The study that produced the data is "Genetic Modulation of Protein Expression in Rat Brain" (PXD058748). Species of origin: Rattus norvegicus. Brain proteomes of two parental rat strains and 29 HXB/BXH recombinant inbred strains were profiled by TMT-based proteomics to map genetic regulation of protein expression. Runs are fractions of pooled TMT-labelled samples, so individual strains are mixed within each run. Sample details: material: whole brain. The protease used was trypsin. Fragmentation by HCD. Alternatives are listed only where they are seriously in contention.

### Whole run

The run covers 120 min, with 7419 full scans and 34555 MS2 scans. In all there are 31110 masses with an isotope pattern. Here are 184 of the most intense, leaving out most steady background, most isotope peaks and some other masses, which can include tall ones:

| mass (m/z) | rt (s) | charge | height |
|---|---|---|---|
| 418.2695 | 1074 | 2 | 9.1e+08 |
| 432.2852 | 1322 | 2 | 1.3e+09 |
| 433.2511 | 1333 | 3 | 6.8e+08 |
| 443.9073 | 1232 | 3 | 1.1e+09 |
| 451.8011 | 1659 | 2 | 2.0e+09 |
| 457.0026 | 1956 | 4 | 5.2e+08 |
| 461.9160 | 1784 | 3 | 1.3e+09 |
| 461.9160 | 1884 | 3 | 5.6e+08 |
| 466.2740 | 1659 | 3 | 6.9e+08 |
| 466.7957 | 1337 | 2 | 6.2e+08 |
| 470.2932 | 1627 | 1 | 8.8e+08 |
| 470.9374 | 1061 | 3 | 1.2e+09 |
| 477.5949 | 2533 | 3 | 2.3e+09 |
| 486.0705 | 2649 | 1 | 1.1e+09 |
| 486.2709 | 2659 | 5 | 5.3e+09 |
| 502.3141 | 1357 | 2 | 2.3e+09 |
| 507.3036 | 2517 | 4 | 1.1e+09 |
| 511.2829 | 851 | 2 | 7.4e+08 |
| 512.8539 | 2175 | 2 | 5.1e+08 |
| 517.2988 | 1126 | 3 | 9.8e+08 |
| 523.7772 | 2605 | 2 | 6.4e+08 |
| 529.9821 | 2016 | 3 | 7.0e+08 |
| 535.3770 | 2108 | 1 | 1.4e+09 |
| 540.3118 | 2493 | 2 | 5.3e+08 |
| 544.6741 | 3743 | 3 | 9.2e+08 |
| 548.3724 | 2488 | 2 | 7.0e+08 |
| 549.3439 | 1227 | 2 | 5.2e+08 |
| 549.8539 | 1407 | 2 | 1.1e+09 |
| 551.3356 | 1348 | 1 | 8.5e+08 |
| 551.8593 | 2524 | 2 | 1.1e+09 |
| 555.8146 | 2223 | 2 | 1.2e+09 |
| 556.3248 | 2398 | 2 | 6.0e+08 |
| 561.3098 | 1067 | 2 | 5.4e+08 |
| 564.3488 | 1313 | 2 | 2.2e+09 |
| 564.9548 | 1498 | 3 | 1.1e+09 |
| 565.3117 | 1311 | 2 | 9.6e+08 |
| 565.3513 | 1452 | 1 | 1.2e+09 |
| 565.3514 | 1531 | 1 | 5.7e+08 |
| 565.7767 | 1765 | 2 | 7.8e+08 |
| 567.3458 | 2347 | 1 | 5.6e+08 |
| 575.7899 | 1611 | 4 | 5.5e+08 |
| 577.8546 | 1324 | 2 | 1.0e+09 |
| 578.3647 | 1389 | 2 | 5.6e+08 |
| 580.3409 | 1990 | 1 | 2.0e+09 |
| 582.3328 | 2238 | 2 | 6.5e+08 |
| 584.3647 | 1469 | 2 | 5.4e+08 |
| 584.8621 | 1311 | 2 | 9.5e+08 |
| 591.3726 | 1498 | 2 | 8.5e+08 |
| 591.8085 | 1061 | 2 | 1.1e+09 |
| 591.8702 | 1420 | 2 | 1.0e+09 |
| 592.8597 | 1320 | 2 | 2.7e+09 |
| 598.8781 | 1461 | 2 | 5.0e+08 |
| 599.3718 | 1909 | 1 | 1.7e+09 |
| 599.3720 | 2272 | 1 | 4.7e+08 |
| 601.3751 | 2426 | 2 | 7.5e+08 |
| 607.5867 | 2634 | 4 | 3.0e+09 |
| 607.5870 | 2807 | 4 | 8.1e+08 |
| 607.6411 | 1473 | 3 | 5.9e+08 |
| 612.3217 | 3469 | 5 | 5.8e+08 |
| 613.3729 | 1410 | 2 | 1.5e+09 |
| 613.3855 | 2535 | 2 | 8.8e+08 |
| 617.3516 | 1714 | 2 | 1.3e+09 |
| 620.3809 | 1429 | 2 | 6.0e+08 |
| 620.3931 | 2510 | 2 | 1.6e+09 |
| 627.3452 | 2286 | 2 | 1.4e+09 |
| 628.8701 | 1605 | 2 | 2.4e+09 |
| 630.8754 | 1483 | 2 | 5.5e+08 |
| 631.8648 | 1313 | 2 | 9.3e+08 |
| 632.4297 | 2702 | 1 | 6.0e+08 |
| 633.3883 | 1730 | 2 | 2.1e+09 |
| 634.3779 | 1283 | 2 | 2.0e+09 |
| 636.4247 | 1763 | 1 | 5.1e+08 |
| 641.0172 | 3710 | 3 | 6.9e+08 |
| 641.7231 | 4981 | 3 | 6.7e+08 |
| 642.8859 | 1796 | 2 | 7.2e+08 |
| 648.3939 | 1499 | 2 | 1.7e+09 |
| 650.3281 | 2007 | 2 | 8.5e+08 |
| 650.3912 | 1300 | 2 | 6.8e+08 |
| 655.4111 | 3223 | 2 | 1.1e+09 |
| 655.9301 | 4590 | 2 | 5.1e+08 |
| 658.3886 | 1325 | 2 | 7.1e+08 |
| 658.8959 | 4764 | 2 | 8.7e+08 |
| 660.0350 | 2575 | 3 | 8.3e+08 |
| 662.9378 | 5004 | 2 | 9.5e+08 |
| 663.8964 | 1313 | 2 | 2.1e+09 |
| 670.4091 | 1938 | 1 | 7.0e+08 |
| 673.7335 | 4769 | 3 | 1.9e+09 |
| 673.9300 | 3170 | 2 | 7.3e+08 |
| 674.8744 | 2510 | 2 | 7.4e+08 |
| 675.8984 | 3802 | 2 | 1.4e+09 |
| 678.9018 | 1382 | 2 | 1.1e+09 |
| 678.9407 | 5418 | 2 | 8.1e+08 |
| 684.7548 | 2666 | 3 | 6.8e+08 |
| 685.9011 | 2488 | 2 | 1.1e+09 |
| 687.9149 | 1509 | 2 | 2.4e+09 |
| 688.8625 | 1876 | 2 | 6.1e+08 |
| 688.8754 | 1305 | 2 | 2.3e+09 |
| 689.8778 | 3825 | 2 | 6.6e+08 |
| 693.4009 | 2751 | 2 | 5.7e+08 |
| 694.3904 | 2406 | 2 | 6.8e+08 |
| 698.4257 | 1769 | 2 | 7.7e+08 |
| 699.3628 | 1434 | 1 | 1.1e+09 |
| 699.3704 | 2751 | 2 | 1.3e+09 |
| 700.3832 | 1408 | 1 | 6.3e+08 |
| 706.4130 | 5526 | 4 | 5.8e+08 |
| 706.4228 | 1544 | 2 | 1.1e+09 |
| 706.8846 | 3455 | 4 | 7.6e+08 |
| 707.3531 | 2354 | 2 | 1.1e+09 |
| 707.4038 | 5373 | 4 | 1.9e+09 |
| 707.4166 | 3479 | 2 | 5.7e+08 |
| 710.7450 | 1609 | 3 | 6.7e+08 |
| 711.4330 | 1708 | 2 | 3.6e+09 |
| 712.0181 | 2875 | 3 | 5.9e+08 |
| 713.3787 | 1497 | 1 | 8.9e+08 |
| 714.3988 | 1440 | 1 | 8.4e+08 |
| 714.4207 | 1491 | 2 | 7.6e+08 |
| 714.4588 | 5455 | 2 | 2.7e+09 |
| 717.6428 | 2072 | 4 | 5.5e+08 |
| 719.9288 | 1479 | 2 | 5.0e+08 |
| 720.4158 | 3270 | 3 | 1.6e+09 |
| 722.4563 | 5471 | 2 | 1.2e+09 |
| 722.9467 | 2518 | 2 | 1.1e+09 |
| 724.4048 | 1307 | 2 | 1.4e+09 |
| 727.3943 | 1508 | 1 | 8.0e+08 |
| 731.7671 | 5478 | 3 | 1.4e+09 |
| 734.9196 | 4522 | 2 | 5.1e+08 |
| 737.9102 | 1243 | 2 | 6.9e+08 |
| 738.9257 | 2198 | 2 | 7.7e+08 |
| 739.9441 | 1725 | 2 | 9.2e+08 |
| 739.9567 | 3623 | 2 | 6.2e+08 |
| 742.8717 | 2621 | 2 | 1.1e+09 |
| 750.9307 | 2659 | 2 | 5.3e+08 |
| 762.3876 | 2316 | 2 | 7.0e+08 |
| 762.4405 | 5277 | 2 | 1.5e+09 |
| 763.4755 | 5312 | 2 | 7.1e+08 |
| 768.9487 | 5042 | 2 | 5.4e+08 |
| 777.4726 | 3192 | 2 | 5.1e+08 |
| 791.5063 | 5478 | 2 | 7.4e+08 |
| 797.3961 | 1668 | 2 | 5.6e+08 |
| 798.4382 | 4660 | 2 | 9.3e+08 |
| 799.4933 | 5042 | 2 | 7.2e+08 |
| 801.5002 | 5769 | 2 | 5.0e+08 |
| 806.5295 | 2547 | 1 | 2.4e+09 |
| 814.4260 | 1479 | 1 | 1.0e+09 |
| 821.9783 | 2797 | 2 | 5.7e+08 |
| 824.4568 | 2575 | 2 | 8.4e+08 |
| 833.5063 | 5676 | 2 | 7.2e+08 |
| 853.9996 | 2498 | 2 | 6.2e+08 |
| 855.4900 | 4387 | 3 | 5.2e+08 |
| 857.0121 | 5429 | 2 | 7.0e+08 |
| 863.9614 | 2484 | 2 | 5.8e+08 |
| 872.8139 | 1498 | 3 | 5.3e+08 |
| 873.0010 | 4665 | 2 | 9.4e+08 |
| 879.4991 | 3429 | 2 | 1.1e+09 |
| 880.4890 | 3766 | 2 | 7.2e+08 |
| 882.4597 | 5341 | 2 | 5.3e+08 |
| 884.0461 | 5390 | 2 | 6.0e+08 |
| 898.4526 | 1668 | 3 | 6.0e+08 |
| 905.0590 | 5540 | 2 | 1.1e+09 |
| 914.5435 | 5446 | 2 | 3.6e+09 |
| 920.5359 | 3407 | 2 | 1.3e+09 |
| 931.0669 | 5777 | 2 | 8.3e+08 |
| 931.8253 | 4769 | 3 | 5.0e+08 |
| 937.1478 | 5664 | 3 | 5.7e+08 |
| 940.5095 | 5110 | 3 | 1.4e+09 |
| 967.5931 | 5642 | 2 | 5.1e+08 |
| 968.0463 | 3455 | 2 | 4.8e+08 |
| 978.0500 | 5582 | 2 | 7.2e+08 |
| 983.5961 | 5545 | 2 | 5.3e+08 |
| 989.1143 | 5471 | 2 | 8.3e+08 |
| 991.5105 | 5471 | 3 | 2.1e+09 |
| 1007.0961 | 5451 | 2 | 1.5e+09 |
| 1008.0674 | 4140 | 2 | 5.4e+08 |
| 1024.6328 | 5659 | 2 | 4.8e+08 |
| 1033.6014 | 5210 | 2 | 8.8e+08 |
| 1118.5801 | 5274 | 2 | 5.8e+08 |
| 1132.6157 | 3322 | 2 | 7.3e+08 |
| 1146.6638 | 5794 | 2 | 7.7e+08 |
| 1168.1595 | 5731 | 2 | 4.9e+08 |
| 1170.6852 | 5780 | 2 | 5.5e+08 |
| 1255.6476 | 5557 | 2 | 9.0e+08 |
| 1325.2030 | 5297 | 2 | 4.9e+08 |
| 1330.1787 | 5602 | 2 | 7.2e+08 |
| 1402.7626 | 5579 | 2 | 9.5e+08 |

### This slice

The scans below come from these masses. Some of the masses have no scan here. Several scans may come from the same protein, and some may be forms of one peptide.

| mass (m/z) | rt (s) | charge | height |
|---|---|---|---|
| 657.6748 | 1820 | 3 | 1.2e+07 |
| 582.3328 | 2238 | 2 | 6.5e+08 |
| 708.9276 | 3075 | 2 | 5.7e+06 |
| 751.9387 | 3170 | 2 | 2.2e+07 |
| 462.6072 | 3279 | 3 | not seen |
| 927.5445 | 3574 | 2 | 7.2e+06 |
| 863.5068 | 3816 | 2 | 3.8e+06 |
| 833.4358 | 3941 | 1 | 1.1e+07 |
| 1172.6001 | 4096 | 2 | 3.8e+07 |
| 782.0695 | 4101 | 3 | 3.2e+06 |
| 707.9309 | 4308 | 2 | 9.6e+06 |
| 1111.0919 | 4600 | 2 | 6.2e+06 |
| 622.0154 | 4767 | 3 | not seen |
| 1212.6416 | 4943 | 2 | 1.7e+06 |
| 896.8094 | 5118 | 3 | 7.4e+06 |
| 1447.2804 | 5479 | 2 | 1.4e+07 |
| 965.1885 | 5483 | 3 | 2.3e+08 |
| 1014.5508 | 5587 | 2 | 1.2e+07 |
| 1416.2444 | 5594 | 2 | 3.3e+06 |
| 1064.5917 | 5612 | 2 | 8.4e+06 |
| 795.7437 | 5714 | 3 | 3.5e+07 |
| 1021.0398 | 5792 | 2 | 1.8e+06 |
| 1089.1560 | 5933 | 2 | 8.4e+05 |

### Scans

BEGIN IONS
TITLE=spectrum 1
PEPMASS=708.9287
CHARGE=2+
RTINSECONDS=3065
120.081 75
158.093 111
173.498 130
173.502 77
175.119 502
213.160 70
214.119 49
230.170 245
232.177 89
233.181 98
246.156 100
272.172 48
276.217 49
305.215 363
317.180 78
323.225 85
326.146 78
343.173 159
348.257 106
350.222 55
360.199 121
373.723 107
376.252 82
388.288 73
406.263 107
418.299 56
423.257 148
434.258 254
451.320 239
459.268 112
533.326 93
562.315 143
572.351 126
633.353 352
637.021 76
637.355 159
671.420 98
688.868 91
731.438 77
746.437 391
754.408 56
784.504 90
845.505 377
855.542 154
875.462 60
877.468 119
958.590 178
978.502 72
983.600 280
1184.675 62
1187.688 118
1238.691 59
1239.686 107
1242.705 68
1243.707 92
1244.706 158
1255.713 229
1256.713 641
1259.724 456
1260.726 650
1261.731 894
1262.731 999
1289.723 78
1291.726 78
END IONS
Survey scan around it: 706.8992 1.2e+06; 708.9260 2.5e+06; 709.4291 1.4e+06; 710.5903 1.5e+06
Peptide: [TMTpro]-EQAIVLVNAR
Reliability: almost certain, 99%
Source protein: Utrophin (Utrn, G3V7L1)
Matched peaks:
158.093 → y1-NH3
175.119 → y1
246.156 → y2
305.215 → intact tag
343.173 → y3-NH3
360.199 → y3
406.263 → a1
434.258 → b1
459.268 → y4
562.315 → b2
572.351 → y5
633.353 → b3
671.420 → y6
746.437 → b4
784.504 → y7
845.505 → b5
855.542 → y8
958.590 → b6
983.600 → y9

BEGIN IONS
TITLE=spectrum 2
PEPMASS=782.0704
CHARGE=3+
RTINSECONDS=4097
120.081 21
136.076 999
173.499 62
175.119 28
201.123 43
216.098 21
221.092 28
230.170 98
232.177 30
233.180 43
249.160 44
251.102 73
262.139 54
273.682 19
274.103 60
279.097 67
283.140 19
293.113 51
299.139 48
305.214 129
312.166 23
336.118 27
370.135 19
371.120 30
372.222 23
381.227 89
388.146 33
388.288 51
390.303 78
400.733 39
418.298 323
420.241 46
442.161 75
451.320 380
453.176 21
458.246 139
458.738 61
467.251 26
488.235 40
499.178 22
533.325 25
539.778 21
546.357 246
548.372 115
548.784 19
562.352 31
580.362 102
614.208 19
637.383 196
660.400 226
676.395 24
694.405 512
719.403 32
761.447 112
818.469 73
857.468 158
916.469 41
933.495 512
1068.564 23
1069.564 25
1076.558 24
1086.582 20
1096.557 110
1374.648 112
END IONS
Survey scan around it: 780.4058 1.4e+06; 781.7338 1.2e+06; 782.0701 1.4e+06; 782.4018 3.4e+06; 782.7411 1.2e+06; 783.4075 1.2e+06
Peptide: [TMTpro]-IQNTGDYYDLYGGEK[TMTpro]
Reliability: almost certain, 99%
Source protein: Tyrosine-protein phosphatase non-receptor type 11 (Ptpn11, P41499)
Matched peaks:
136.076 → Imm-Y
216.098 → internal-NT
221.092 → internal-YG
251.102 → internal-DY-CO
274.103 → internal-TGD
279.097 → internal-DY
305.214 → intact tag
336.118 → internal-GDY
388.146 → internal-NTGD
390.303 → a1
418.298 → b1
442.161 → internal-DYY
451.320 → y1
546.357 → b2
562.352 → y2-H2O
580.362 → y2
637.383 → y3
660.400 → b3
676.395 → y4-H2O
694.405 → y4
761.447 → b4
818.469 → b5
857.468 → y5
916.469 → b6-NH3
933.495 → b6
1068.564 → a7
1069.564 → a7 M+1
1096.557 → b7
1374.648 → b9

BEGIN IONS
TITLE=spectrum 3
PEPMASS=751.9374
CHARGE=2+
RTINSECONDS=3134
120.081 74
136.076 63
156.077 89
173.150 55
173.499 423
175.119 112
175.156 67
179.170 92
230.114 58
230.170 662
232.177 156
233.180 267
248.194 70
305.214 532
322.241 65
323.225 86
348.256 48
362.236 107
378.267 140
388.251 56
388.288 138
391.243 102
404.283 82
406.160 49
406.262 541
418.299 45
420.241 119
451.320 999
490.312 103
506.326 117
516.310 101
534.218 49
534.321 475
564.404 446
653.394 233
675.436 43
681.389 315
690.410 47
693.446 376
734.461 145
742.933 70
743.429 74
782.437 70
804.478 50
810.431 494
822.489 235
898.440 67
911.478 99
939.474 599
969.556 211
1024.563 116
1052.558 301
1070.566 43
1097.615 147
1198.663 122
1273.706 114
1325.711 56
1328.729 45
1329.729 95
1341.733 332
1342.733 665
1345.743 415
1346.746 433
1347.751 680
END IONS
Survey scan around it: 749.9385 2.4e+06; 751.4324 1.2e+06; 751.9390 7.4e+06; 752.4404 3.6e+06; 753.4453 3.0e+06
Peptide: [TMTpro]-TQFEELK[TMTpro]
Reliability: almost certain, 99%
Source protein: Nucleoprotein TPR (Tpr, F1MA98)
Matched peaks:
120.081 → Imm-F
305.214 → intact tag
378.267 → a1
406.160 → internal-FEE
406.262 → b1
451.320 → y1
506.326 → a2
516.310 → b2-H2O
534.218 → internal-QFEE
534.321 → b2
564.404 → y2
653.394 → a3
675.436 → y3-H2O
681.389 → b3
693.446 → y3
742.933 → precursor-H2O 2+
743.429 → precursor-NH3 2+
782.437 → a4
804.478 → y4-H2O
810.431 → b4
822.489 → y4
911.478 → a5
939.474 → b5
969.556 → y5
1024.563 → a6
1052.558 → b6
1097.615 → y6

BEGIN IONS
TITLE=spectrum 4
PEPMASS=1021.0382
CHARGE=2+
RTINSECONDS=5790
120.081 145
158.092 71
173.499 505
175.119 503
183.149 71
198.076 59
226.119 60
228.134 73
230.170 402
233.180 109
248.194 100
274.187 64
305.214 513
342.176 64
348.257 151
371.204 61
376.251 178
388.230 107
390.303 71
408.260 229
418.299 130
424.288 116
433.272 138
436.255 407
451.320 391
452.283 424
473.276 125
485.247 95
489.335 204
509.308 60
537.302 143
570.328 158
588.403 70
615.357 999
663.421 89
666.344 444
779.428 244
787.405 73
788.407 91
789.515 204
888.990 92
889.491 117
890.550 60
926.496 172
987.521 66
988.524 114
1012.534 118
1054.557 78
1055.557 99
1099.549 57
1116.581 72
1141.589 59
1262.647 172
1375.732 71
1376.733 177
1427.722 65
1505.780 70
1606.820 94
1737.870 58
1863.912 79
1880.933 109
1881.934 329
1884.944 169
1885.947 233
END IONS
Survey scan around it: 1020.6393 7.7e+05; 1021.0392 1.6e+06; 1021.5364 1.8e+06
Peptide: [TMTpro]-MTELFQSLGDLNNVR
Reliability: almost certain, 99%
Source protein: Utrophin (Utrn, G3V7L1)
Matched peaks:
120.081 → Imm-F
158.092 → y1-NH3
175.119 → y1
228.134 → internal-LN
274.187 → y2
305.214 → intact tag
342.176 → internal-LNN
371.204 → y3-NH3
388.230 → y3
408.260 → a1
436.255 → b1
485.247 → y4-NH3
509.308 → a2
537.302 → b2
615.357 → y5
666.344 → b3
779.428 → b4
787.405 → y7
926.496 → b5
987.521 → y9
1012.534 → precursor-NH3 2+
1054.557 → b6
1055.557 → b6 M+1
1141.589 → b7
1262.647 → y11
1375.732 → y12

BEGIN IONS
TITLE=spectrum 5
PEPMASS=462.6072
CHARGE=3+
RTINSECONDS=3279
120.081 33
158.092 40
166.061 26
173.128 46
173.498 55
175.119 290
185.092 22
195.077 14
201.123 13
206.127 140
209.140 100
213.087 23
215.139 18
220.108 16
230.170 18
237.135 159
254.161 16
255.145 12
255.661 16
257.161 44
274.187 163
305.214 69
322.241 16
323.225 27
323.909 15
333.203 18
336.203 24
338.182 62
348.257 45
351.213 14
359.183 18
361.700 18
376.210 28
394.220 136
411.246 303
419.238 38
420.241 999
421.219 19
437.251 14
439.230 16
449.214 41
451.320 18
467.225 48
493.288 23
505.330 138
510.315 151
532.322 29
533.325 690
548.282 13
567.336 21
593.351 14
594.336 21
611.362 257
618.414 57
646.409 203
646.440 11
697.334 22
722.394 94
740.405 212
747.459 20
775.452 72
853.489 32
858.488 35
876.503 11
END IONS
Peptide: [TMTpro]-DLLETVHVR
Reliability: almost certain, 99%
Source protein: Utrophin (Utrn, G3V7L1)
Matched peaks:
158.092 → y1-NH3
173.128 → internal-TV-CO
175.119 → y1
201.123 → internal-TV
206.127 → y3 2+
209.140 → internal-VH-CO
237.135 → internal-VH
255.661 → y4 2+
257.161 → y2-NH3
274.187 → y2
305.214 → intact tag
336.203 → internal-VHV
338.182 → internal-TVH
361.700 → y6-H2O 2+
394.220 → y3-NH3
411.246 → y3
420.241 → b1
437.251 → internal-TVHV
467.225 → internal-ETVH
493.288 → y4-NH3
505.330 → a2
510.315 → y4
533.325 → b2
593.351 → y5-H2O
594.336 → y5-NH3
611.362 → y5
618.414 → a3
646.409 → b3
722.394 → y6-H2O
740.405 → y6
747.459 → a4
775.452 → b4
853.489 → y7
858.488 → b5-H2O
876.503 → b5

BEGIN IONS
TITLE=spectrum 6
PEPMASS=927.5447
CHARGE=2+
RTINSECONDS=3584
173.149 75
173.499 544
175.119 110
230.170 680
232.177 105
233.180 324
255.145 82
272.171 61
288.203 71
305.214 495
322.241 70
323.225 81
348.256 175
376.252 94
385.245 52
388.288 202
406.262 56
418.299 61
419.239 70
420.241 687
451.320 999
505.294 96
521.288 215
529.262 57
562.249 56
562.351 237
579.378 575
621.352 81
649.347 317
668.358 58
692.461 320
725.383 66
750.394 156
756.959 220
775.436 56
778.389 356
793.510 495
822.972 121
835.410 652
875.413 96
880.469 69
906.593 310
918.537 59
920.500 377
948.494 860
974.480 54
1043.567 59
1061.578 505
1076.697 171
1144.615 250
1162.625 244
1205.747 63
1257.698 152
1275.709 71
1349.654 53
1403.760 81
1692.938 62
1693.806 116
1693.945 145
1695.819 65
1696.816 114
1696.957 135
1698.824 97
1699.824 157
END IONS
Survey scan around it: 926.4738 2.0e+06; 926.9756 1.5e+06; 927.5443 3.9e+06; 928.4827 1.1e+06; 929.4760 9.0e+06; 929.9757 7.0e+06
Peptide: [TMTpro]-DTQEGIITIQK[TMTpro]
Reliability: almost certain, 99%
Source protein: Cadherin-7 (Cdh7, Q5DWV2)
Matched peaks:
305.214 → intact tag
385.245 → internal-GIIT
420.241 → b1
451.320 → y1
521.288 → b2
562.351 → y2-NH3
579.378 → y2
621.352 → a3
649.347 → b3
692.461 → y3
750.394 → a4
778.389 → b4
793.510 → y4
835.410 → b5
906.593 → y5
918.537 → precursor-H2O 2+
920.500 → a6
948.494 → b6
1043.567 → b7-H2O
1061.578 → b7
1076.697 → y7
1144.615 → b8-H2O
1162.625 → b8
1205.747 → y8
1257.698 → b9-H2O
1275.709 → b9
1403.760 → b10

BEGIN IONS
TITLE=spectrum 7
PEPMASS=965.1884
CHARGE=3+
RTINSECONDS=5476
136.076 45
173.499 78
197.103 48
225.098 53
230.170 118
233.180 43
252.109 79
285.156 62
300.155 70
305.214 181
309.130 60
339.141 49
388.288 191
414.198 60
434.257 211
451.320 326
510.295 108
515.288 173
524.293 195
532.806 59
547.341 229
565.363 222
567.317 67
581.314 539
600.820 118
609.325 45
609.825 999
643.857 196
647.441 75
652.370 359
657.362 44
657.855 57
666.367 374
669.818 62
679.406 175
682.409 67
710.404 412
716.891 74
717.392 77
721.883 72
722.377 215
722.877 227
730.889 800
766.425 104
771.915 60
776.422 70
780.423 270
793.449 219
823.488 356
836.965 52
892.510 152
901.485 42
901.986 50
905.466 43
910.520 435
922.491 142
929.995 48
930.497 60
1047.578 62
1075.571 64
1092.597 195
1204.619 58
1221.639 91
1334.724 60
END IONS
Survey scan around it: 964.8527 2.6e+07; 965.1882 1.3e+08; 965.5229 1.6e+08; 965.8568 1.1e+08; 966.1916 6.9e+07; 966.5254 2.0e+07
Peptide: [TMTpro]-ELYLSHNGIEVIEGLENNNK[TMTpro]
Reliability: almost certain, 99%
Source protein: Protein phosphatase 1 regulatory subunit 7 (Ppp1r7, Q5HZV9)
Matched peaks:
136.076 → Imm-Y
197.103 → internal-SH-CO
225.098 → internal-SH
252.109 → internal-HN
285.156 → internal-NGI
300.155 → internal-GIE
305.214 → intact tag
309.130 → internal-HNG
339.141 → internal-SHN
414.198 → internal-NGIE
434.257 → b1
451.320 → y1
515.288 → b6-H2O 2+
524.293 → b6 2+
547.341 → b2
565.363 → y2
581.314 → b7 2+
600.820 → b8-H2O 2+
609.825 → b8 2+
657.362 → b9-H2O 2+
657.855 → b9-NH3 2+
666.367 → b9 2+
679.406 → y3
682.409 → a3
710.404 → b3
717.392 → y10 2+
721.883 → b10-H2O 2+
722.377 → b10-NH3 2+
722.877 → b10-NH3 2+ M+1
730.889 → b10 2+
771.915 → b11-NH3 2+
776.422 → y4-NH3
780.423 → b11 2+
793.449 → y4
823.488 → b4
836.965 → b12 2+
892.510 → b5-H2O
901.485 → b13 2+
901.986 → b13 2+ M+1
905.466 → y5-NH3
910.520 → b5
922.491 → y5
929.995 → b14 2+
930.497 → b14 2+ M+1
1047.578 → b6
1075.571 → y7-NH3
1092.597 → y7
1204.619 → y8-NH3
1221.639 → y8
1334.724 → y9

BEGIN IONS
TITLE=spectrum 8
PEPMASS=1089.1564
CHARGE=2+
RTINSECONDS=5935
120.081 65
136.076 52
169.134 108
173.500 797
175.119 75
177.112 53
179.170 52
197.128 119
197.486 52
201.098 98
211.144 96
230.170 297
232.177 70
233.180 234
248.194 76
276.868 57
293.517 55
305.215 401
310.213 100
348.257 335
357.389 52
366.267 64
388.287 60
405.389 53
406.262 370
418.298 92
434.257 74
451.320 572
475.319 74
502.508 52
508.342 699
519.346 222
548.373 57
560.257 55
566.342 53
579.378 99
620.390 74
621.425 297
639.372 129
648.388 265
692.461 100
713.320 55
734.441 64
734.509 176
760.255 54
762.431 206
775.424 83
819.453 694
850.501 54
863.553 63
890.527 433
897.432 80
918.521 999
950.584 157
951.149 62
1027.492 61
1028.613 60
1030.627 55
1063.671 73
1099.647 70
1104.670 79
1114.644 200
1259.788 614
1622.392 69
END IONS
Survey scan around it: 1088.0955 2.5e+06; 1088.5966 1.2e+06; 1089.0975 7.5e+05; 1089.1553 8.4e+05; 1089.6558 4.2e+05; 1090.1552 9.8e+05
Peptide: [TMTpro]-TLENGVPVLSELLGK[TMTpro]
Reliability: almost certain, 99%
Source protein: Nestin (Nes, P21263)
Matched peaks:
169.134 → internal-VP-CO
197.128 → internal-VP
305.215 → intact tag
310.213 → internal-PVL
406.262 → b1
451.320 → y1
508.342 → y2
519.346 → b2
620.390 → a3
621.425 → y3
639.372 → internal-PVLSEL
648.388 → b3
734.441 → a4
734.509 → y4
762.431 → b4
819.453 → b5
863.553 → y5
890.527 → a6
918.521 → b6
950.584 → y6
1063.671 → y7
1114.644 → b8
1259.788 → y9

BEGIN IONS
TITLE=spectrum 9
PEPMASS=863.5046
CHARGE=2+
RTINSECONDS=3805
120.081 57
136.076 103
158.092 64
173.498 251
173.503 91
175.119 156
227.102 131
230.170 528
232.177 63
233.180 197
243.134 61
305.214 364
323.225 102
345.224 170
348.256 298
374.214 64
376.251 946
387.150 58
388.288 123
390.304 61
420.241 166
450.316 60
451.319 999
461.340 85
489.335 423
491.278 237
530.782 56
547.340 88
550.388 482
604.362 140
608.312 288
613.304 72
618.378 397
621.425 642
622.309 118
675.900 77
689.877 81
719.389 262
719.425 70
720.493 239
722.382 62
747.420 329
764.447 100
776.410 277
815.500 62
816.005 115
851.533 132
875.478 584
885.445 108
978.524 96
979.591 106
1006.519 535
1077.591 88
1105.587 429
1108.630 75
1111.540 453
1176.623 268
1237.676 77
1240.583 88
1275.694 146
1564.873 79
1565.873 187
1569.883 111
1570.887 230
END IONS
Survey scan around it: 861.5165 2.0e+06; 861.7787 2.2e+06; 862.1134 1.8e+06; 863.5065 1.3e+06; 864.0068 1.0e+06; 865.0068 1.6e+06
Peptide: [TMTpro]-AIEEQMVAVK[TMTpro]
Reliability: almost certain, 99%
Source protein: RNA cytidine acetyltransferase (Nat10, A6HNS0)
Matched peaks:
243.134 → internal-IE
305.214 → intact tag
348.256 → a1
376.251 → b1
387.150 → internal-EEQ
451.319 → y1
461.340 → a2
489.335 → b2
550.388 → y2
618.378 → b3
621.425 → y3
719.425 → a4
720.493 → y4
747.420 → b4
851.533 → y5
875.478 → b5
978.524 → a6
979.591 → y6
1006.519 → b6
1077.591 → a7
1105.587 → b7
1108.630 → y7
1176.623 → b8
1237.676 → y8
1275.694 → b9

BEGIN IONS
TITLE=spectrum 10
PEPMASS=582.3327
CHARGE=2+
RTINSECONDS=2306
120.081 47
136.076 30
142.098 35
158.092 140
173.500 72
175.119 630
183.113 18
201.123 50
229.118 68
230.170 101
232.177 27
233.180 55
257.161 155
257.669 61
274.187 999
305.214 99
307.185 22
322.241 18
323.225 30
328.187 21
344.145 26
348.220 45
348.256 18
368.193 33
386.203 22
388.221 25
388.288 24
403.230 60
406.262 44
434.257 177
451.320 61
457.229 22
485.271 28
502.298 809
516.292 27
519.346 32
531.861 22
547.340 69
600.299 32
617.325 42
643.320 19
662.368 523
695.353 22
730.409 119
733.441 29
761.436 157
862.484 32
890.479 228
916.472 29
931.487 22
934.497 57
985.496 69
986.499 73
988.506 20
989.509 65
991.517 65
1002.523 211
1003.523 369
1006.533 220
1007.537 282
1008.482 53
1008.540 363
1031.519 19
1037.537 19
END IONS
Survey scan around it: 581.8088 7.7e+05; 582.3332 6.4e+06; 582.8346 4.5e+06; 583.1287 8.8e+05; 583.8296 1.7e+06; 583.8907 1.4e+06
Peptide: [TMTpro]-EIDVEVR
Reliability: highly likely, 90%
Source protein: Pyruvate dehydrogenase E1 component subunit alpha, somatic form, mitochondrial (Pdha1, P26284)
Matched peaks:
158.092 → y1-NH3
175.119 → y1
201.123 → internal-ID-CO
229.118 → internal-ID
257.161 → y2-NH3
274.187 → y2
305.214 → intact tag
328.187 → internal-IDV
344.145 → internal-DVE
386.203 → y3-NH3
403.230 → y3
406.262 → a1
434.257 → b1
457.229 → internal-IDVE
485.271 → y4-NH3
502.298 → y4
519.346 → a2
547.340 → b2
600.299 → y5-NH3
617.325 → y5
662.368 → b3
730.409 → y6
733.441 → a4
761.436 → b4
862.484 → a5
890.479 → b5

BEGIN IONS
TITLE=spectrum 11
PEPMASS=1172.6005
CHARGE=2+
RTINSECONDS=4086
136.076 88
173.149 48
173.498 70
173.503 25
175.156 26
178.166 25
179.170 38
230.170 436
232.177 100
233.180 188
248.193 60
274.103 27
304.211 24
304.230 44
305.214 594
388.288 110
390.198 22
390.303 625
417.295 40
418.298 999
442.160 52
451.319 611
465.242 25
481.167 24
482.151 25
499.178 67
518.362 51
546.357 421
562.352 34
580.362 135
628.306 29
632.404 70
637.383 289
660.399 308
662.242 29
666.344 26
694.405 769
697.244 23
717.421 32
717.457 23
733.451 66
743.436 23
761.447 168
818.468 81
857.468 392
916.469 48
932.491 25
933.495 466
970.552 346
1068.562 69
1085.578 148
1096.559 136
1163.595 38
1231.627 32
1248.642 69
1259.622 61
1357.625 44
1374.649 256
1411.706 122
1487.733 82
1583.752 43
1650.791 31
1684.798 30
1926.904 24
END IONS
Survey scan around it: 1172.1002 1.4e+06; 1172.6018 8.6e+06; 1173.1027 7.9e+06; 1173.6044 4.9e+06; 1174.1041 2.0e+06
The same neutral mass as scan 2, in a different charge state and at about the same time. Shared peaks include scan 2's b6, b7, b9, y1, y2, y3, y4 and y5.
Peptide: [TMTpro]-IQNTGDYYDLYGGEK[TMTpro]
Reliability: almost certain, 99%
Source protein: Tyrosine-protein phosphatase non-receptor type 11 (Ptpn11, P41499)
Matched peaks:
136.076 → Imm-Y
274.103 → internal-TGD
305.214 → intact tag
390.303 → a1
418.298 → b1
442.160 → internal-DYY
451.319 → y1
499.178 → internal-GDYY
518.362 → a2
546.357 → b2
562.352 → y2-H2O
580.362 → y2
632.404 → a3
637.383 → y3
660.399 → b3
694.405 → y4
733.451 → a4
743.436 → b4-H2O
761.447 → b4
818.468 → b5
857.468 → y5
916.469 → b6-NH3
933.495 → b6
970.552 → y6
1068.562 → a7
1085.578 → y7
1096.559 → b7
1163.595 → precursor-H2O 2+
1231.627 → a8
1248.642 → y8
1259.622 → b8
1357.625 → b9-NH3
1374.649 → b9
1411.706 → y9
1487.733 → b10
1583.752 → y11
1650.791 → b11
1684.798 → y12
1926.904 → y14

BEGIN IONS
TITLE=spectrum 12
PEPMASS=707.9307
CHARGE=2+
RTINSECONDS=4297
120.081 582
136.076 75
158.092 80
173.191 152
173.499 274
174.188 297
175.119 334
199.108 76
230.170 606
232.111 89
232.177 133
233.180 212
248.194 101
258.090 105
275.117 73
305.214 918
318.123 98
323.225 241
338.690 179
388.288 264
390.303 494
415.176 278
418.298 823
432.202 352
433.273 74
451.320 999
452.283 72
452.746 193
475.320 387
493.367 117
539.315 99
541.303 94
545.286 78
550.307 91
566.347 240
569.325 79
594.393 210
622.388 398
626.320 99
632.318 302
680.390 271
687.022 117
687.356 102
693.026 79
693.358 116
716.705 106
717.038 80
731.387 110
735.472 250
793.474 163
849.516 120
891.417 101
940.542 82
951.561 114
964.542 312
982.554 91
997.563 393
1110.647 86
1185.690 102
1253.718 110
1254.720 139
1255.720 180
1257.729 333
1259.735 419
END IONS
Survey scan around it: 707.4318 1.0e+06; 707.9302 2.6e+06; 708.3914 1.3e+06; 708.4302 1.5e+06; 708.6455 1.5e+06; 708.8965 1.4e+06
Peptide: [TMTpro]-IGFLNDK[TMTpro]
Reliability: almost certain, 99%
Source protein: 7-methylguanosine phosphate-specific 5'-nucleotidase (Nt5c3b, Q6AYP7)
Matched peaks:
120.081 → Imm-F
305.214 → intact tag
390.303 → a1
418.298 → b1
451.320 → y1
475.320 → b2
566.347 → y2
594.393 → a3
622.388 → b3
680.390 → y3
735.472 → b4
793.474 → y4
849.516 → b5
940.542 → y5
964.542 → b6
997.563 → y6

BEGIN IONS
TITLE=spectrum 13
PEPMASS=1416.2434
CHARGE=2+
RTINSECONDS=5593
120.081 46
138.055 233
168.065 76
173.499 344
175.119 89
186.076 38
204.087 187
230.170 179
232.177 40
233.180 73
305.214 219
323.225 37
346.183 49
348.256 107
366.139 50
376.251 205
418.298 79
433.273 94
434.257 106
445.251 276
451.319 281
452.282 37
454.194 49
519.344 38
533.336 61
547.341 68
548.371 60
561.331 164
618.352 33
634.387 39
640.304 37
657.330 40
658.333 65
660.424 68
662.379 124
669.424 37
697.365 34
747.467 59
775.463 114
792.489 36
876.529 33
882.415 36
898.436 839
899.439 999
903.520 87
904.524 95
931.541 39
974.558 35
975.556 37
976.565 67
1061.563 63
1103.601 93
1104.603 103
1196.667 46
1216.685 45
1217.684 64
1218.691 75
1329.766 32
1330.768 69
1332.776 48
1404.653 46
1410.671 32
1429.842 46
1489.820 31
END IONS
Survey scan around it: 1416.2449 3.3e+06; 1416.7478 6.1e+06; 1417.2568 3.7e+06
Peptide: [TMTpro]-AGQTLQAELLVVYGADPGSPDVNGR
Reliability: almost certain, 99%
Source protein: ARF GTPase-activating protein GIT1 (Git1, Q9Z272)
Matched peaks:
175.119 → y1
305.214 → intact tag
346.183 → y3
348.256 → a1
376.251 → b1
433.273 → b2
445.251 → y4
454.194 → internal-PGSPD
533.336 → a3
561.331 → b3
634.387 → a4
640.304 → y6-NH3
657.330 → y6
662.379 → b4
747.467 → a5
775.463 → b5
898.436 → y9
903.520 → b6
904.524 → b6 M+1
974.558 → b7
975.556 → b7 M+1
1103.601 → b8
1104.603 → b8 M+1
1216.685 → b9
1217.684 → b9 M+1
1218.691 → b9 M+2
1329.766 → b10

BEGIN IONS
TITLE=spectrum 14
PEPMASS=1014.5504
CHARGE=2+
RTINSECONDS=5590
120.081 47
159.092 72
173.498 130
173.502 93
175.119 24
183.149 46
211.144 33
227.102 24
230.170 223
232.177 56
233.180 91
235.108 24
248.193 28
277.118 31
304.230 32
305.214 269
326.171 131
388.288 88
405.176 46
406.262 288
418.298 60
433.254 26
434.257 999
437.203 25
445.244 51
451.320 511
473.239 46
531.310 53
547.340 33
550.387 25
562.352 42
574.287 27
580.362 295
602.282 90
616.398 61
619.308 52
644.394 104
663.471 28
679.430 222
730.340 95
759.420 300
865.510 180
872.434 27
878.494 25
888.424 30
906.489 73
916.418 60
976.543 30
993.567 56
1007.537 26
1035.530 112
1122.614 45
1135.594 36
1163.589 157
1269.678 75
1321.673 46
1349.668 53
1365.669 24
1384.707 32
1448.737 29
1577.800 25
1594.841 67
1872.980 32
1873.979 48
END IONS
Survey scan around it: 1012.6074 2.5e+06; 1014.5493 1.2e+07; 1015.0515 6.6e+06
Peptide: [TMTpro]-EPLDFEQWVEK[TMTpro]
Reliability: almost certain, 99%
Source protein: Intraflagellar transport 25 (Ift25, B1WC57)
Matched peaks:
120.081 → Imm-F
159.092 → Imm-W
183.149 → internal-PL-CO
211.144 → internal-PL
277.118 → internal-FE
305.214 → intact tag
326.171 → internal-PLD
405.176 → internal-FEQ
406.262 → a1
434.257 → b1
451.320 → y1
473.239 → internal-PLDF
531.310 → b2
562.352 → y2-H2O
580.362 → y2
602.282 → internal-PLDFE
616.398 → a3
644.394 → b3
679.430 → y3
730.340 → internal-PLDFEQ
759.420 → b4
865.510 → y4
878.494 → a5
906.489 → b5
976.543 → y5-NH3
993.567 → y5
1007.537 → a6
1035.530 → b6
1122.614 → y6
1135.594 → a7
1163.589 → b7
1269.678 → y7
1321.673 → a8
1349.668 → b8
1384.707 → y8
1448.737 → b9
1594.841 → y10

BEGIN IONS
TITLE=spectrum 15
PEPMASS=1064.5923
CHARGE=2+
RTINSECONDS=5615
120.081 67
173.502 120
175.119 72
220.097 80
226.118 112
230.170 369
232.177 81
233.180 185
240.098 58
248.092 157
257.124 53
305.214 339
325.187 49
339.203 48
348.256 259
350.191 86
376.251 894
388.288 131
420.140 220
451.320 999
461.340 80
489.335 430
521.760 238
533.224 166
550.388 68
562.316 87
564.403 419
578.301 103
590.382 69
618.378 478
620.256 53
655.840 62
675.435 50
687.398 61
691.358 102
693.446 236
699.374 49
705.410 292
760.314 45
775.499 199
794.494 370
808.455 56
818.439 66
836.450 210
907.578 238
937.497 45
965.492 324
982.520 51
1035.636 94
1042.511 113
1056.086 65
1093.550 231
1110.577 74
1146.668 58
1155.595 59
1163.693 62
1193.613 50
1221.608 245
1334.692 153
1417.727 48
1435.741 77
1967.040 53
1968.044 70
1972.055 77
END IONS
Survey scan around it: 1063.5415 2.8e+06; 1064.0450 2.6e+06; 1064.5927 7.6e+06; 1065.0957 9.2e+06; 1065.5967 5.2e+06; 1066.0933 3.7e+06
Peptide: [TMTpro]-AIESMEQQLTELK[TMTpro]
Reliability: almost certain, 99%
Source protein: Nucleoprotein TPR (Tpr, F1MA98)
Matched peaks:
257.124 → internal-QQ
305.214 → intact tag
348.256 → a1
376.251 → b1
451.320 → y1
461.340 → a2
489.335 → b2
564.403 → y2
590.382 → a3
618.378 → b3
675.435 → y3-H2O
687.398 → b4-H2O
693.446 → y3
705.410 → b4
794.494 → y4
808.455 → a5
818.439 → b5-H2O
836.450 → b5
907.578 → y5
937.497 → a6
965.492 → b6
1035.636 → y6
1056.086 → precursor-NH3 2+
1093.550 → b7
1146.668 → y7-NH3
1163.693 → y7
1193.613 → a8
1221.608 → b8
1334.692 → b9
1417.727 → b10-H2O
1435.741 → b10

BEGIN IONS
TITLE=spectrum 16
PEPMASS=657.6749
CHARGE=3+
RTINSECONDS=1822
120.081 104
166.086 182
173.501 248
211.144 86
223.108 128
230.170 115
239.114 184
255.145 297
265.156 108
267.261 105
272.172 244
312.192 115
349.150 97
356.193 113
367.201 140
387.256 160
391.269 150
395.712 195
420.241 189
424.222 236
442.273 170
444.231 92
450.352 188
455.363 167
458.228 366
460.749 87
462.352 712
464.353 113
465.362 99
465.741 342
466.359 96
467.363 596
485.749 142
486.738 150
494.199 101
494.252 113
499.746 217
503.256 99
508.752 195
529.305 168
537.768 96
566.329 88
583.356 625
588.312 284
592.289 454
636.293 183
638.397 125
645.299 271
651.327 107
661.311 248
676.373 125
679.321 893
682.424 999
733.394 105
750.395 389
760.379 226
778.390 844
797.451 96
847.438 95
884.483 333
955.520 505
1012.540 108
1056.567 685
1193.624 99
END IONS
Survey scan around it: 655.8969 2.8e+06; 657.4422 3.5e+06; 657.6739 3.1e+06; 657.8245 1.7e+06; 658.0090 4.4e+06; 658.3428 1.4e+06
Peptide: [TMTpro]-DGDSVHTASDVPLTPR
Reliability: almost certain, 99%
Source protein: Synaptotagmin-17 (Syt17, Q62807)
Matched peaks:
211.144 → internal-PL
239.114 → internal-HT
255.145 → y2-NH3
272.172 → y2
312.192 → internal-PLT
356.193 → y3-NH3
420.241 → b1
458.228 → b6 2+
499.746 → b7-H2O 2+
508.752 → b7 2+
566.329 → y5-NH3
583.356 → y5
588.312 → y11-H2O 2+
592.289 → b3
636.293 → b10-H2O 2+
645.299 → b10 2+
651.327 → a4
661.311 → b4-H2O
679.321 → b4
682.424 → y6
750.395 → a5
760.379 → b5-H2O
778.390 → b5
797.451 → y7
884.483 → y8
955.520 → y9
1056.567 → y10
1193.624 → y11

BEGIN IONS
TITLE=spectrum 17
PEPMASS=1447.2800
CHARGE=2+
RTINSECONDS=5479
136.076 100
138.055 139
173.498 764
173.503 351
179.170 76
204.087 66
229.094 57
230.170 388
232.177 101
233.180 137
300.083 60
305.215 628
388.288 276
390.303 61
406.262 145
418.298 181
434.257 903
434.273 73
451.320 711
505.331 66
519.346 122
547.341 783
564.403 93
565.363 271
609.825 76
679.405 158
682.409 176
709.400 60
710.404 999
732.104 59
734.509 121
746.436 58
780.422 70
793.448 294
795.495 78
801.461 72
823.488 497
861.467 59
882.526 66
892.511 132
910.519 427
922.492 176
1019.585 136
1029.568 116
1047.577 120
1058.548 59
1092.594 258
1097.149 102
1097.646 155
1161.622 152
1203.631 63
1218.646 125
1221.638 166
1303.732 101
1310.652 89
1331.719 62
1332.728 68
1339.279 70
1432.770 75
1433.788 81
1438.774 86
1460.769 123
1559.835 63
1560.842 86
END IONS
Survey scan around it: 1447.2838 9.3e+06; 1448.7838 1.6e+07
The same neutral mass as scan 7, at another charge and at about the same time. The peaks in common include that scan's b11 2+, y1, y2, y3, y4, y5, y7 and y8.
Peptide: [TMTpro]-ELYLSHNGIEVIEGLENNNK[TMTpro]
Reliability: almost certain, 99%
Source protein: Protein phosphatase 1 regulatory subunit 7 (Ppp1r7, Q5HZV9)
Matched peaks:
136.076 → Imm-Y
229.094 → internal-NN
305.215 → intact tag
406.262 → a1
434.257 → b1
451.320 → y1
519.346 → a2
547.341 → b2
565.363 → y2
679.405 → y3
682.409 → a3
710.404 → b3
780.422 → b11 2+
793.448 → y4
795.495 → a4
823.488 → b4
882.526 → a5
892.511 → b5-H2O
910.519 → b5
922.492 → y5
1019.585 → a6
1029.568 → b6-H2O
1047.577 → b6
1092.594 → y7
1161.622 → b7
1203.631 → y8-H2O
1218.646 → b8
1221.638 → y8
1303.732 → a9
1331.719 → b9
1332.728 → b9 M+1
1432.770 → a10
1433.788 → y10
1438.774 → precursor-NH3 2+
1460.769 → b10
1559.835 → b11
1560.842 → b11 M+1

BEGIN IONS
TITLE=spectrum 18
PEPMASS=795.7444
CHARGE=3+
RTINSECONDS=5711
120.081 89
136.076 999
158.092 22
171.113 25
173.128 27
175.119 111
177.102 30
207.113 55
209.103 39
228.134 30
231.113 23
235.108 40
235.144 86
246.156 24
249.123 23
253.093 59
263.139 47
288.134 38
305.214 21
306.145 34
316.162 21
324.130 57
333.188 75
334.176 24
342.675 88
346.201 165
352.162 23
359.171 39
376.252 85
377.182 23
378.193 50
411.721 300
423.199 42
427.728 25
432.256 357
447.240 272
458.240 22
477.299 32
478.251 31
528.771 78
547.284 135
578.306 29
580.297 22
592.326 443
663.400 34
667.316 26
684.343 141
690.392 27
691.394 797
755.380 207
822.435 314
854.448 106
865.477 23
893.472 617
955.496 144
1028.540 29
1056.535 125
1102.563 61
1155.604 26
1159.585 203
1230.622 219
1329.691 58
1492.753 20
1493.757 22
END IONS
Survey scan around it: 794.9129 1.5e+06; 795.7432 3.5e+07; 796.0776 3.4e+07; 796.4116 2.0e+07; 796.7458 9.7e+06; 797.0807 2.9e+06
Peptide: [TMTpro]-ATDVMAYVAGFTVAHDVSAR
Reliability: almost certain, 99%
Source protein: Oxaloacetate tautomerase Fahd2a, mitochondrial (Fahd2a, B2RYW9)
Matched peaks:
120.081 → Imm-F
136.076 → Imm-Y
158.092 → y1-NH3
171.113 → internal-VA
175.119 → y1
207.113 → internal-AY-CO
209.103 → internal-AH
228.134 → internal-VAG
231.113 → internal-FT-H2O
235.108 → internal-AY
235.144 → internal-YV-CO
246.156 → y2
249.123 → internal-FT
253.093 → internal-HD
263.139 → internal-YV
288.134 → internal-GFT-H2O
305.214 → intact tag
306.145 → internal-GFT
316.162 → y3-NH3
324.130 → internal-AHD
333.188 → y3
334.176 → internal-AYV
342.675 → y6 2+
352.162 → internal-HDV
376.252 → b1
377.182 → internal-AGFT
378.193 → y7 2+
423.199 → internal-VAHD
427.728 → y8 2+
432.256 → y4
477.299 → b2
478.251 → y9 2+
547.284 → y5
580.297 → y11 2+
592.326 → b3
663.400 → a4
667.316 → y6-NH3
684.343 → y6
691.394 → b4
755.380 → y7
822.435 → b5
854.448 → y8
865.477 → a6
893.472 → b6
955.496 → y9
1028.540 → a7
1056.535 → b7
1102.563 → y10
1155.604 → b8
1159.585 → y11
1230.622 → y12
1329.691 → y13
1492.753 → y14
1493.757 → y14 M+1

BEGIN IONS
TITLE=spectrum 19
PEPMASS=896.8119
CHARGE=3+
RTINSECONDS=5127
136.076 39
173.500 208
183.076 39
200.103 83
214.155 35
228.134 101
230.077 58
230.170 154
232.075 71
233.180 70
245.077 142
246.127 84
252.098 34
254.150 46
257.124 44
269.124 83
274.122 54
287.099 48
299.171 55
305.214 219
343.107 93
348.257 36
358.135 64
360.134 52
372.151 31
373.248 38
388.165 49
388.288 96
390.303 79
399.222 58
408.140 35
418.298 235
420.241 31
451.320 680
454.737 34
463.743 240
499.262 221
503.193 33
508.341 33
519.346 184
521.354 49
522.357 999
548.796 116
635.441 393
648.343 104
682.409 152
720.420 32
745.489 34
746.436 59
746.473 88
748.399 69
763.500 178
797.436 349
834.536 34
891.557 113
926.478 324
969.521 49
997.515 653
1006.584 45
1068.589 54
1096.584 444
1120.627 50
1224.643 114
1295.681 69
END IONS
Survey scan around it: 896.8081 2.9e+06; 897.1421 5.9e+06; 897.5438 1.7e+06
Peptide: [TMTpro]-LTYDEAVQAC[Carbamidomethyl]LNDGAQIAK[TMTpro]
Reliability: almost certain, 99%
Source protein: Hyaluronan and proteoglycan link protein 1 (Hapln1, P03994)
Matched peaks:
136.076 → Imm-Y
200.103 → internal-QA
228.134 → internal-VQ
230.077 → internal-ND
232.075 → internal-AC[Carbamidomethyl]
245.077 → internal-DE
246.127 → internal-C[Carbamidomethyl]L-CO
257.124 → internal-GAQ
274.122 → internal-C[Carbamidomethyl]L
287.099 → internal-NDG
299.171 → internal-AVQ
305.214 → intact tag
358.135 → internal-NDGA
360.134 → internal-QAC[Carbamidomethyl]
372.151 → internal-DGAQ
388.165 → internal-C[Carbamidomethyl]LN
390.303 → a1
408.140 → internal-YDE
418.298 → b1
451.320 → y1
503.193 → internal-C[Carbamidomethyl]LND
519.346 → b2
522.357 → y2
635.441 → y3
682.409 → b3
745.489 → y4-H2O
746.473 → y4-NH3
763.500 → y4
797.436 → b4
834.536 → y5
891.557 → y6
926.478 → b5
969.521 → a6
997.515 → b6
1006.584 → y7
1068.589 → a7
1096.584 → b7
1120.627 → y8
1224.643 → b8
1295.681 → b9

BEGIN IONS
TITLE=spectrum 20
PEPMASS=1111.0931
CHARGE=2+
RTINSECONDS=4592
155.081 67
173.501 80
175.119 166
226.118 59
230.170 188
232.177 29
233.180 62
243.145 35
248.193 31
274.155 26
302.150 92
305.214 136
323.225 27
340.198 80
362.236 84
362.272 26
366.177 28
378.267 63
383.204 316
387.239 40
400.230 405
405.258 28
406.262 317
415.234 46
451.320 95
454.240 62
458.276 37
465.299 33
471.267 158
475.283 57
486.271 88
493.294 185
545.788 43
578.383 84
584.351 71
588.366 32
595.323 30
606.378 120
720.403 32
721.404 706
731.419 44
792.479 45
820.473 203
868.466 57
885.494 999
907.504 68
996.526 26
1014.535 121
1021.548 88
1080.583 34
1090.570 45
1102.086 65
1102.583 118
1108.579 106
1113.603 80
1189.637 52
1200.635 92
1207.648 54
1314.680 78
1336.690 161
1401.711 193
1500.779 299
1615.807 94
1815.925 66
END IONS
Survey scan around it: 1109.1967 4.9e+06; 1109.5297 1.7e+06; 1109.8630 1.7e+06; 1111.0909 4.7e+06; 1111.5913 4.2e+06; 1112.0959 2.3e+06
Peptide: [TMTpro]-TSLDVSNSVEPGFLAPGAR
Reliability: almost certain, 99%
Source protein: Neuron navigator 1 (Nav1, D4A5I4)
Matched peaks:
155.081 → internal-PG
175.119 → y1
226.118 → internal-APG
302.150 → internal-PGF
305.214 → intact tag
378.267 → a1
383.204 → y4-NH3
400.230 → y4
406.262 → b1
415.234 → internal-PGFL
454.240 → y5-NH3
465.299 → a2
471.267 → y5
475.283 → b2-H2O
486.271 → internal-PGFLA
493.294 → b2
578.383 → a3
584.351 → y6
588.366 → b3-H2O
606.378 → b3
721.404 → b4
731.419 → y7
792.479 → a5
820.473 → b5
868.466 → y9-NH3
885.494 → y9
907.504 → b6
996.526 → y10-H2O
1014.535 → y10
1021.548 → b7
1080.583 → a8
1090.570 → b8-H2O
1102.086 → precursor-H2O 2+
1102.583 → precursor-NH3 2+
1108.579 → b8
1113.603 → y11
1189.637 → b9-H2O
1200.635 → y12
1207.648 → b9
1314.680 → y13
1336.690 → b10
1401.711 → y14
1500.779 → y15
1615.807 → y16
1815.925 → y18

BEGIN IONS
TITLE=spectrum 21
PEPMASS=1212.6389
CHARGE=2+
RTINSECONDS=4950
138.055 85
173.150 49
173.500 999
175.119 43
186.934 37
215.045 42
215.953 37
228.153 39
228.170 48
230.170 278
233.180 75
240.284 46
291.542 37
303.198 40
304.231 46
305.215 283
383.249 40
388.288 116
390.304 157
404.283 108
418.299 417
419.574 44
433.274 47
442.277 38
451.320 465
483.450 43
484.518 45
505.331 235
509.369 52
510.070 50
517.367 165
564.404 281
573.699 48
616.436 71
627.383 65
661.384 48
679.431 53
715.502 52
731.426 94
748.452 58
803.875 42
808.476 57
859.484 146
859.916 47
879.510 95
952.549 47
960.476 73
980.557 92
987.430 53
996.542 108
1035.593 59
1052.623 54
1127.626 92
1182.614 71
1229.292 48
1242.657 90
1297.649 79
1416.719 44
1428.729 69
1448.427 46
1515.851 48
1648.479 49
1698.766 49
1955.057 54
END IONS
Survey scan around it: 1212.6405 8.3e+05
Peptide: [TMTpro]-ISPEQHWDFTAEDLK[TMTpro]
Reliability: almost certain, 99%
Source protein: mitogen-activated protein kinase kinase (Map2k4, A0ABK0L269)
Matched peaks:
305.215 → intact tag
390.304 → a1
418.299 → b1
451.320 → y1
505.331 → b2
564.404 → y2
679.431 → y3
731.426 → b4
808.476 → y4
859.484 → b5
879.510 → y5
960.476 → y13 2+
980.557 → y6
996.542 → b6
1127.626 → y7
1182.614 → b7
1242.657 → y8
1297.649 → b8
1428.729 → y9

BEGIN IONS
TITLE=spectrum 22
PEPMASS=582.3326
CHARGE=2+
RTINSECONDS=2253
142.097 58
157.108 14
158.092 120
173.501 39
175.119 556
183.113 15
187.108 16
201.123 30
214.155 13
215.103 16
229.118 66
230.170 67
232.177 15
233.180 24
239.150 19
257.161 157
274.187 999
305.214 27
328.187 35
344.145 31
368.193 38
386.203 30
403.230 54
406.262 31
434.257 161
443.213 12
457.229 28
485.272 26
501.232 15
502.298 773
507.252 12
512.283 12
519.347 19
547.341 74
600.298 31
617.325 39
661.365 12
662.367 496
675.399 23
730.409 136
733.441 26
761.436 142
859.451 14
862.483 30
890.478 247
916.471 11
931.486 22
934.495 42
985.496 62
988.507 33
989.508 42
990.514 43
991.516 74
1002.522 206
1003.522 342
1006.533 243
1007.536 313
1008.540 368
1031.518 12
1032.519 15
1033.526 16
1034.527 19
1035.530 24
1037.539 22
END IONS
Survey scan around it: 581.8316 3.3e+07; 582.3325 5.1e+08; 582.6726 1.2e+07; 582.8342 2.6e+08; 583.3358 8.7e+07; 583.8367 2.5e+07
Same precursor as scan 10. The peaks in common include scan 10's b4, b5, y1, y2, y3, y4, y5 and y6.
Peptide: [TMTpro]-EIDVEVR
Reliability: highly likely, 90%
Source protein: Pyruvate dehydrogenase E1 component subunit alpha, somatic form, mitochondrial (Pdha1, P26284)
Matched peaks:
157.108 → y1-H2O
158.092 → y1-NH3
175.119 → y1
187.108 → internal-DV-CO
201.123 → internal-ID-CO
215.103 → internal-DV
229.118 → internal-ID
257.161 → y2-NH3
274.187 → y2
305.214 → intact tag
328.187 → internal-IDV
344.145 → internal-DVE
386.203 → y3-NH3
403.230 → y3
406.262 → a1
434.257 → b1
443.213 → internal-DVEV
457.229 → internal-IDVE
485.272 → y4-NH3
502.298 → y4
519.347 → a2
547.341 → b2
600.298 → y5-NH3
617.325 → y5
662.367 → b3
730.409 → y6
733.441 → a4
761.436 → b4
862.483 → a5
890.478 → b5

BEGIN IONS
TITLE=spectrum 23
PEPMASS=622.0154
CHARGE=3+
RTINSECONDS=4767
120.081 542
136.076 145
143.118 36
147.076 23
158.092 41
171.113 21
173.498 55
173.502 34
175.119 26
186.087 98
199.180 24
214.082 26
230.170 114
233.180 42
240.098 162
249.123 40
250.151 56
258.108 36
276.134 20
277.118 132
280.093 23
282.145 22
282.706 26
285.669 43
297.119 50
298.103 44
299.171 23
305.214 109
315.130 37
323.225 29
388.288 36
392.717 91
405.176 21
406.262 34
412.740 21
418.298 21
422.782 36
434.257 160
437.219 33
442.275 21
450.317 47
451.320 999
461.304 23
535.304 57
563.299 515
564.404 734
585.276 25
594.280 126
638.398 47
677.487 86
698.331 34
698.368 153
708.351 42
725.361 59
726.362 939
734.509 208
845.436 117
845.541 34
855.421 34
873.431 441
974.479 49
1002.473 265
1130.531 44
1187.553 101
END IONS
Peptide: [TMTpro]-EEYFEQGLLK[TMTpro]
Reliability: almost certain, 99%
Source protein: Receptor-type tyrosine-protein phosphatase zeta (Ptprz1, Q62656)
Matched peaks:
120.081 → Imm-F
136.076 → Imm-Y
143.118 → internal-GL-CO
158.092 → internal-QG-CO
171.113 → internal-GL
186.087 → internal-QG
240.098 → internal-EQ-H2O
249.123 → internal-FE-CO
258.108 → internal-EQ
277.118 → internal-FE
282.706 → y2 2+
297.119 → internal-EQG-H2O
299.171 → internal-QGL
305.214 → intact tag
315.130 → internal-EQG
405.176 → internal-FEQ
406.262 → a1
434.257 → b1
451.320 → y1
535.304 → a2
563.299 → b2
564.404 → y2
677.487 → y3
698.368 → a3
708.351 → b3-H2O
726.362 → b3
734.509 → y4
845.436 → a4
845.541 → y5-NH3
855.421 → b4-H2O
873.431 → b4
974.479 → a5
1002.473 → b5
1130.531 → b6
1187.553 → b7

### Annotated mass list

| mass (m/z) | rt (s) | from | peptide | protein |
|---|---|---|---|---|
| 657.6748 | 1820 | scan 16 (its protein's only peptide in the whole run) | [TMTpro]-DGDSVHTASDVPLTPR | Syt17 (rests on one peptide) |
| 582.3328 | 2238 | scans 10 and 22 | [TMTpro]-EIDVEVR | Pdha1 |
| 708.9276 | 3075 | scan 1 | [TMTpro]-EQAIVLVNAR | Utrn |
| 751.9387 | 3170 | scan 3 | [TMTpro]-TQFEELK[TMTpro] | Tpr |
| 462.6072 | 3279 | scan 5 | [TMTpro]-DLLETVHVR | Utrn |
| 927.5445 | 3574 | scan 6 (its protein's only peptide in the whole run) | [TMTpro]-DTQEGIITIQK[TMTpro] | Cdh7 (rests on one peptide) |
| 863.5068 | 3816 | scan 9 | [TMTpro]-AIEEQMVAVK[TMTpro] | Nat10 |
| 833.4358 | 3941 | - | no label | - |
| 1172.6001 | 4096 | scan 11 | [TMTpro]-IQNTGDYYDLYGGEK[TMTpro] | Ptpn11 |
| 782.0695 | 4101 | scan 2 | [TMTpro]-IQNTGDYYDLYGGEK[TMTpro] | Ptpn11 |
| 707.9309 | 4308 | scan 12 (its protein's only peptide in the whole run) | [TMTpro]-IGFLNDK[TMTpro] | Nt5c3b (rests on one peptide) |
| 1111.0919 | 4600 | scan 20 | [TMTpro]-TSLDVSNSVEPGFLAPGAR | Nav1 |
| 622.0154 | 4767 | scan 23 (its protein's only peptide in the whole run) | [TMTpro]-EEYFEQGLLK[TMTpro] | Ptprz1 (rests on one peptide) |
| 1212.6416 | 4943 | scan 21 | [TMTpro]-ISPEQHWDFTAEDLK[TMTpro] | Map2k4 |
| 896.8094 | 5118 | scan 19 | [TMTpro]-LTYDEAVQAC[Carbamidomethyl]LNDGAQIAK[TMTpro] | Hapln1 |
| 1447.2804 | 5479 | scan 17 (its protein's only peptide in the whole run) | [TMTpro]-ELYLSHNGIEVIEGLENNNK[TMTpro] | Ppp1r7 (rests on one peptide) |
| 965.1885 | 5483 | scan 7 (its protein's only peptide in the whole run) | [TMTpro]-ELYLSHNGIEVIEGLENNNK[TMTpro] | Ppp1r7 (rests on one peptide) |
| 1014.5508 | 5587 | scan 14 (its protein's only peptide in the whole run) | [TMTpro]-EPLDFEQWVEK[TMTpro] | Ift25 (rests on one peptide) |
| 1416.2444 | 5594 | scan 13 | [TMTpro]-AGQTLQAELLVVYGADPGSPDVNGR | Git1 |
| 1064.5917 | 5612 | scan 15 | [TMTpro]-AIESMEQQLTELK[TMTpro] | Tpr |
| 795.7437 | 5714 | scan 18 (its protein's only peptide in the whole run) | [TMTpro]-ATDVMAYVAGFTVAHDVSAR | Fahd2a (rests on one peptide) |
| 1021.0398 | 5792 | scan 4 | [TMTpro]-MTELFQSLGDLNNVR | Utrn |
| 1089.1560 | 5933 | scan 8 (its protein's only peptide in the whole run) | [TMTpro]-TLENGVPVLSELLGK[TMTpro] | Nes (rests on one peptide) |

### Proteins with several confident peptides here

- Scans 1, 4 and 5: 3 peptides of Utrophin (Utrn, G3V7L1). These scans cover residues 651-659, 1709-1718 and 2832-2846 of its 3419 residues.
- Scans 3 and 15: 2 peptides of Nucleoprotein TPR (Tpr, F1MA98). These scans cover residues 1025-1037 and 1443-1449 of its 2360 residues.